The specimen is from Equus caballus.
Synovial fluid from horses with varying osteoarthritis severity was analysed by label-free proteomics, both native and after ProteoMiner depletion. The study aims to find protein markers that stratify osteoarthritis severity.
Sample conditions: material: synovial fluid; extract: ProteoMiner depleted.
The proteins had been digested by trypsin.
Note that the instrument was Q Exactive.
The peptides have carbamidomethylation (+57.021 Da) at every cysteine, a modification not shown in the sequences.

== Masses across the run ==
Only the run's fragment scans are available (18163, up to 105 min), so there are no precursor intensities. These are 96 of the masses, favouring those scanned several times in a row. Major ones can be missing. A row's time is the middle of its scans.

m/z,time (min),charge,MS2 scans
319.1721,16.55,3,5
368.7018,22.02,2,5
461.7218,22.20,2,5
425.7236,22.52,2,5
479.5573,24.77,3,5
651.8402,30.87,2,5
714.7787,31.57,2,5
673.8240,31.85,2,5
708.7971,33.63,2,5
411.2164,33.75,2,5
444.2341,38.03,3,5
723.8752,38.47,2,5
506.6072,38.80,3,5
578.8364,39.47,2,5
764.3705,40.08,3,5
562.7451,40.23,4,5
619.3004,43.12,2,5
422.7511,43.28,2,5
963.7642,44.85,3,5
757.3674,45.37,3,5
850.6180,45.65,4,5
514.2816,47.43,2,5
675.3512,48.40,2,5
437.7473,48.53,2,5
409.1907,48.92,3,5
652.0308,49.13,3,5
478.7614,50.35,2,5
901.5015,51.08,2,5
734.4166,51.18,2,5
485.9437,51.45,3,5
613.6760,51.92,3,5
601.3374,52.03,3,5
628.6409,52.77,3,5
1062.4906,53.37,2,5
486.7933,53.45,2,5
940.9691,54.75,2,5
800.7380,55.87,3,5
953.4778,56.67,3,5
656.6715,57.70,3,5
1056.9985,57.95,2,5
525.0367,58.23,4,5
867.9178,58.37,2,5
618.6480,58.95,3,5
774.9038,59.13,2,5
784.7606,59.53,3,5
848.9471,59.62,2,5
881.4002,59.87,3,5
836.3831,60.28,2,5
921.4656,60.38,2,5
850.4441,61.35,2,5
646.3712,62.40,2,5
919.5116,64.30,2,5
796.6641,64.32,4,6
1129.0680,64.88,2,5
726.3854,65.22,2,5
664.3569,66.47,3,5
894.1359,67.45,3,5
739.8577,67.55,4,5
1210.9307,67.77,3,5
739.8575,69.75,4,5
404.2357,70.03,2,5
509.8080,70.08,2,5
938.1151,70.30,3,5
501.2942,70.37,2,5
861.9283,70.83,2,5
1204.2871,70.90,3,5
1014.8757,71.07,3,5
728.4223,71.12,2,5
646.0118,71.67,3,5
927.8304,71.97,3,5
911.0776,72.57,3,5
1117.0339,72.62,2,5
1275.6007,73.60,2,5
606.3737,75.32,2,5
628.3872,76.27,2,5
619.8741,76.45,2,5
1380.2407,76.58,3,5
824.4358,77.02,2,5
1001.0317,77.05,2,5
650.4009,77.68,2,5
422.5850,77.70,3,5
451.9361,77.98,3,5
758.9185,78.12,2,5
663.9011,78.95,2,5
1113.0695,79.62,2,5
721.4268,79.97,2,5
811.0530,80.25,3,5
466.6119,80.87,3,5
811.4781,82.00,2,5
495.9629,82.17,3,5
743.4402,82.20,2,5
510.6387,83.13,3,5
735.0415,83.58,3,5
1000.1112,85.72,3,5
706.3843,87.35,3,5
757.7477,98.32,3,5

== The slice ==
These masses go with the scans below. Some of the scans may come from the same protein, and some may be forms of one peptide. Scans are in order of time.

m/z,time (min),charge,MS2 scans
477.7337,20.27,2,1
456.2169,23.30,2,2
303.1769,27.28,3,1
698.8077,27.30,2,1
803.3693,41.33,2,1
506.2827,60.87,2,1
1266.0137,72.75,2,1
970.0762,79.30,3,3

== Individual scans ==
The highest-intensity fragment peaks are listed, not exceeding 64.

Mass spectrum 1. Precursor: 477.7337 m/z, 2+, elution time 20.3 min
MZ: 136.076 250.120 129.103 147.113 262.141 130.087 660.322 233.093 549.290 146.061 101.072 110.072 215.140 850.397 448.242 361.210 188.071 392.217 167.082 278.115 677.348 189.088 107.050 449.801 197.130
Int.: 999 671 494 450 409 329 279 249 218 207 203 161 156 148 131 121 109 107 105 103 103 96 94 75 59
Proposed peptide: NYQTSVDK
Assignment confidence: 99%
Source protein: Fibrinogen gamma chain (FGG, F6W2Y1)
Ion assignments: imm Q = 101.072; y1-H2O = 129.103; y1-NH3 = 130.087; imm Y = 136.076; y1 = 147.113; int TS = 189.088; a2 = 250.120; y2 = 262.141; b2 = 278.115; y3 = 361.210; y4 = 448.242; y5 = 549.290; y6-NH3 = 660.322; y6 = 677.348

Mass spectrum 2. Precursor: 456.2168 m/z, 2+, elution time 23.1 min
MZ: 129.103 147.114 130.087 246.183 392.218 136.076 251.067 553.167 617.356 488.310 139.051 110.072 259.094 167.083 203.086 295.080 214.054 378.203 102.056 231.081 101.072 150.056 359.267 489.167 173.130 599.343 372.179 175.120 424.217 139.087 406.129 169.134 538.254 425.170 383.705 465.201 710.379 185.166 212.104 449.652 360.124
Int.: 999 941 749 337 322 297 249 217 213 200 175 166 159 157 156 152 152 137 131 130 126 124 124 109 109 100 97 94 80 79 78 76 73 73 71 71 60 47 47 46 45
Proposed peptide: M(ox)M(ox)EEIVK
Assignment confidence: 99%
Source protein: Fibrinogen gamma chain (FGG, F6W2Y1)
Ion assignments: imm E = 102.056; y1-H2O = 129.103; y1-NH3 = 130.087; y1 = 147.114; b2-CH4SO = 231.081; y2 = 246.183; b2 = 295.080; y3 = 359.267; b3-CH4SO = 360.124; int EEI = 372.179; int M(ox)EE = 406.129; prec-CH4SO^2 = 424.217; y4 = 488.310; b4-CH4SO = 489.167; b4 = 553.167; y5-H2O = 599.343; y5 = 617.356

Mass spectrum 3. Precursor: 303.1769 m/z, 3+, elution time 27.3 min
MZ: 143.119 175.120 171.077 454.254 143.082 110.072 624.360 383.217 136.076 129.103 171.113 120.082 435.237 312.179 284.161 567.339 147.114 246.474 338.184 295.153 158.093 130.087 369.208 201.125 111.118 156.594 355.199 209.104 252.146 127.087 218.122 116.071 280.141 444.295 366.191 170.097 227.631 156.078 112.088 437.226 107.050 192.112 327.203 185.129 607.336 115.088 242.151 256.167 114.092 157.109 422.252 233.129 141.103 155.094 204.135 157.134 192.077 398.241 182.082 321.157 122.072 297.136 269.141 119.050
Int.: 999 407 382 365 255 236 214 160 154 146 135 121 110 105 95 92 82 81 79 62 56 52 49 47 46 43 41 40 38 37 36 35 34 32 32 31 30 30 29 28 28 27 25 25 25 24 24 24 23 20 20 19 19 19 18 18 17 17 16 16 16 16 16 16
Proposed peptide: GLP(ox)GLAAHR
Assignment confidence: 90%
Source protein: Adiponectin A (C1QB, F7BUV8)
Ion assignments: imm H = 110.072; imm R-NH3 = 112.088; int AA-CO = 115.088; int AA = 143.082; a2 = 143.119; y2^2 = 156.594; y1-H2O = 157.109; int LA-CO = 157.134; y1-NH3 = 158.093; int P(ox)G = 171.077; b2 = 171.113; y1 = 175.120; int LA = 185.129; y3^2 = 192.112; int AH = 209.104; y4^2 = 227.631; int GLA = 242.151; y7^3 = 246.474; a3 = 256.167; int AAH = 280.141; b3 = 284.161; y2-NH3 = 295.153; y2 = 312.179; int P(ox)GLA = 355.199; y3-NH3 = 366.191; y7^2 = 369.208; y3 = 383.217; y4-NH3 = 437.226; y4 = 454.254; y5 = 567.339; y6-NH3 = 607.336; y6 = 624.360

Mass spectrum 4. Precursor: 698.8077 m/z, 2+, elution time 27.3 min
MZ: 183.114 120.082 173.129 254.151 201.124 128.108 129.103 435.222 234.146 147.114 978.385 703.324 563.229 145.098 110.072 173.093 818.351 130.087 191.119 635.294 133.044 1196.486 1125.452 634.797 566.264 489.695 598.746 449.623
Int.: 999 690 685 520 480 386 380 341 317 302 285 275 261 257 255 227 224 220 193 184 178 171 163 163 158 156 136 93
Proposed peptide: VTAFCDHMSNSK
Assignment confidence: 99%
Source protein: Adiponectin B (ADIB, A0A3B0ITF5)
Ion assignments: imm H = 110.072; imm F = 120.082; y1-H2O = 129.103; y1-NH3 = 130.087; imm C(cam) = 133.044; int TA-CO = 145.098; y1 = 147.114; int TA = 173.093; a2 = 173.129; b2-H2O = 183.114; b2 = 201.124; y2 = 234.146; b3-H2O = 254.151; y4 = 435.222; y8^2 = 489.695; y9^2 = 563.229; y5 = 566.264; y10^2 = 598.746; y6 = 703.324; y7 = 818.351; y8 = 978.385; y9 = 1125.452; y10 = 1196.486

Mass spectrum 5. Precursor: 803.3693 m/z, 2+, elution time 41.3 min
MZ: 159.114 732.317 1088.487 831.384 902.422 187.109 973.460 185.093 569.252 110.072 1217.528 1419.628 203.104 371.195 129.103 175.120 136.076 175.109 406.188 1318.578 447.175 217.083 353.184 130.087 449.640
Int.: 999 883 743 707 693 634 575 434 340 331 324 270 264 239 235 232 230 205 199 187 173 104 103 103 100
Proposed peptide: SVTTEDAAVYYCAR
Assignment confidence: 99%
Source protein: Ig-like domain-containing protein (A0A5F5PHD0)
Ion assignments: imm Y = 136.076; a2 = 159.114; int TT-CO = 175.109; y1 = 175.120; int TT-H2O = 185.093; b2 = 187.109; int TT = 203.104; b4-H2O = 371.195; y3 = 406.188; int TTED = 447.175; y4 = 569.252; y5 = 732.317; y6 = 831.384; y7 = 902.422; y8 = 973.460; y9 = 1088.487; y10 = 1217.528; y11 = 1318.578; y12 = 1419.628

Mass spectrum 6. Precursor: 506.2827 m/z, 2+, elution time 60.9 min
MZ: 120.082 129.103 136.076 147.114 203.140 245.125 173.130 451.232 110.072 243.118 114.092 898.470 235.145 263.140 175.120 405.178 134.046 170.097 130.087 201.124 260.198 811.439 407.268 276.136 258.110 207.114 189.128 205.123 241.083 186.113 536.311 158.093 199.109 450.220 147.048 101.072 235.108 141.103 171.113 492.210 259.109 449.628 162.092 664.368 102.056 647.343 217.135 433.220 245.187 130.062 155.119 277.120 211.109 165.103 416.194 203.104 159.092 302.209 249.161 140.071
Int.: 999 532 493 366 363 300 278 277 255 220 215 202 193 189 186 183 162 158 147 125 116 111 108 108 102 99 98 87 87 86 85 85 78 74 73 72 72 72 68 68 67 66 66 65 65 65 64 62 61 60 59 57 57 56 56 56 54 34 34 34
Proposed peptide: LSFQEFLK
Assignment confidence: 99%
Source protein: Follistatin-related protein 1 (FSTL1, A0A3Q2H4E8)
Ion assignments: imm Q = 101.072; imm E = 102.056; imm F = 120.082; y1-H2O = 129.103; y1-NH3 = 130.087; y1 = 147.114; a2 = 173.130; b2 = 201.124; y2 = 260.198; int FQE = 405.178; y3 = 407.268; int SFQE = 492.210; y4 = 536.311; y5-NH3 = 647.343; y5 = 664.368; y6 = 811.439; y7 = 898.470

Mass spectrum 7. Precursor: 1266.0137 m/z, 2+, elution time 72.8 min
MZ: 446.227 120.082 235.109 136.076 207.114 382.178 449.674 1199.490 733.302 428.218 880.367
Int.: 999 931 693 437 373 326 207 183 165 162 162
Proposed peptide: AYFMGGEAGDAFDGFDFGDDPSDK
Assignment confidence: 90%
Source protein: Fibrinogen gamma chain (FGG, F6W2Y1)
Ion assignments: imm F = 120.082; imm Y = 136.076; a2 = 207.114; b2 = 235.109; b3 = 382.178; y4-H2O = 428.218; y4 = 446.227; y7 = 733.302; y8 = 880.367; y11 = 1199.490

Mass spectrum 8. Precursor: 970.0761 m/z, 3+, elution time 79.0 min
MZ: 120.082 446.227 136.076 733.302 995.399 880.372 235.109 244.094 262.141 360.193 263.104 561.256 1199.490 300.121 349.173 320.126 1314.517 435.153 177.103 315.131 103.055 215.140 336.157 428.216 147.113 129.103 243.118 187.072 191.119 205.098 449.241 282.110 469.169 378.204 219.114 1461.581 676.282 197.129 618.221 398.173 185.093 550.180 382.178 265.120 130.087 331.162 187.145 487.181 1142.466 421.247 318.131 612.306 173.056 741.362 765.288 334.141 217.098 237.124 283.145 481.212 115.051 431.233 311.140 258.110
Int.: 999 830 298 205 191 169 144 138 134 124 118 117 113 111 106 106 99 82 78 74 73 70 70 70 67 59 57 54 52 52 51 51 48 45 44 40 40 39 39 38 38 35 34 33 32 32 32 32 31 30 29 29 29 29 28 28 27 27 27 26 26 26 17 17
Compared with scan 7, the neutral mass is about 377.19 Da heavier. The peaks in common include that scan's y4, y7, y8 and y11. Moved by the same mass: that scan's b2 to 612.306 (b5 here).
Proposed peptide: LTYAYFMGGEAGDAFDGFDFGDDPSDK
Assignment confidence: 99%
Source protein: Fibrinogen gamma chain (FGG, F6W2Y1)
Ion assignments: int GG = 115.051; imm F = 120.082; y1-H2O = 129.103; y1-NH3 = 130.087; imm Y = 136.076; y1 = 147.113; int GD = 173.056; int GF-CO = 177.103; int PS = 185.093; int GE = 187.072; a2 = 187.145; int AF-CO = 191.119; b2-H2O = 197.129; int GF = 205.098; b2 = 215.140; int AF = 219.114; int YA = 235.109; int TY-CO = 237.124; int GGE = 244.094; int GEA = 258.110; y2 = 262.141; int FD = 263.104; int TY = 265.120; int DPS-H2O = 282.110; int YF-CO = 283.145; int DPS = 300.121; int YF = 311.140; int GGEA = 315.131; int FDG = 320.126; y3-H2O = 331.162; int DAF = 334.141; int TYA = 336.157; y3 = 349.173; b3-H2O = 360.193; b3 = 378.204; int AYF = 382.178; int YAY = 398.173; a4 = 421.247; y4-H2O = 428.216; b4-H2O = 431.233; int DGFD = 435.153; y4 = 446.227; b4 = 449.241; y5 = 561.256; b5 = 612.306; y6 = 676.282; y7 = 733.302; b6-H2O = 741.362; y8 = 880.372; y9 = 995.399; y10 = 1142.466; y11 = 1199.490; y12 = 1314.517; y13 = 1461.581

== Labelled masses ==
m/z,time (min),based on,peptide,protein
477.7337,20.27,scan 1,NYQTSVDK,FGG
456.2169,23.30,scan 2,M(ox)M(ox)EEIVK,FGG
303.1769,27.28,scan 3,GLP(ox)GLAAHR,C1QB
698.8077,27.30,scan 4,VTAFCDHMSNSK,ADIB
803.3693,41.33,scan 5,SVTTEDAAVYYCAR,Ig-like domain-containing protein (A0A5F5PHD0)
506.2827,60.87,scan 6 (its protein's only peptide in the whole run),LSFQEFLK,FSTL1 (rests on one peptide)
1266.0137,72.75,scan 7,AYFMGGEAGDAFDGFDFGDDPSDK,FGG
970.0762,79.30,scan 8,LTYAYFMGGEAGDAFDGFDFGDDPSDK,FGG

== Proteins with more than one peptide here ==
- Scans 1, 2, 7 and 8: 4 peptides of Fibrinogen gamma chain (FGG, F6W2Y1). These scans cover residues 57-64, 115-121 and 309-335 of its 444 residues.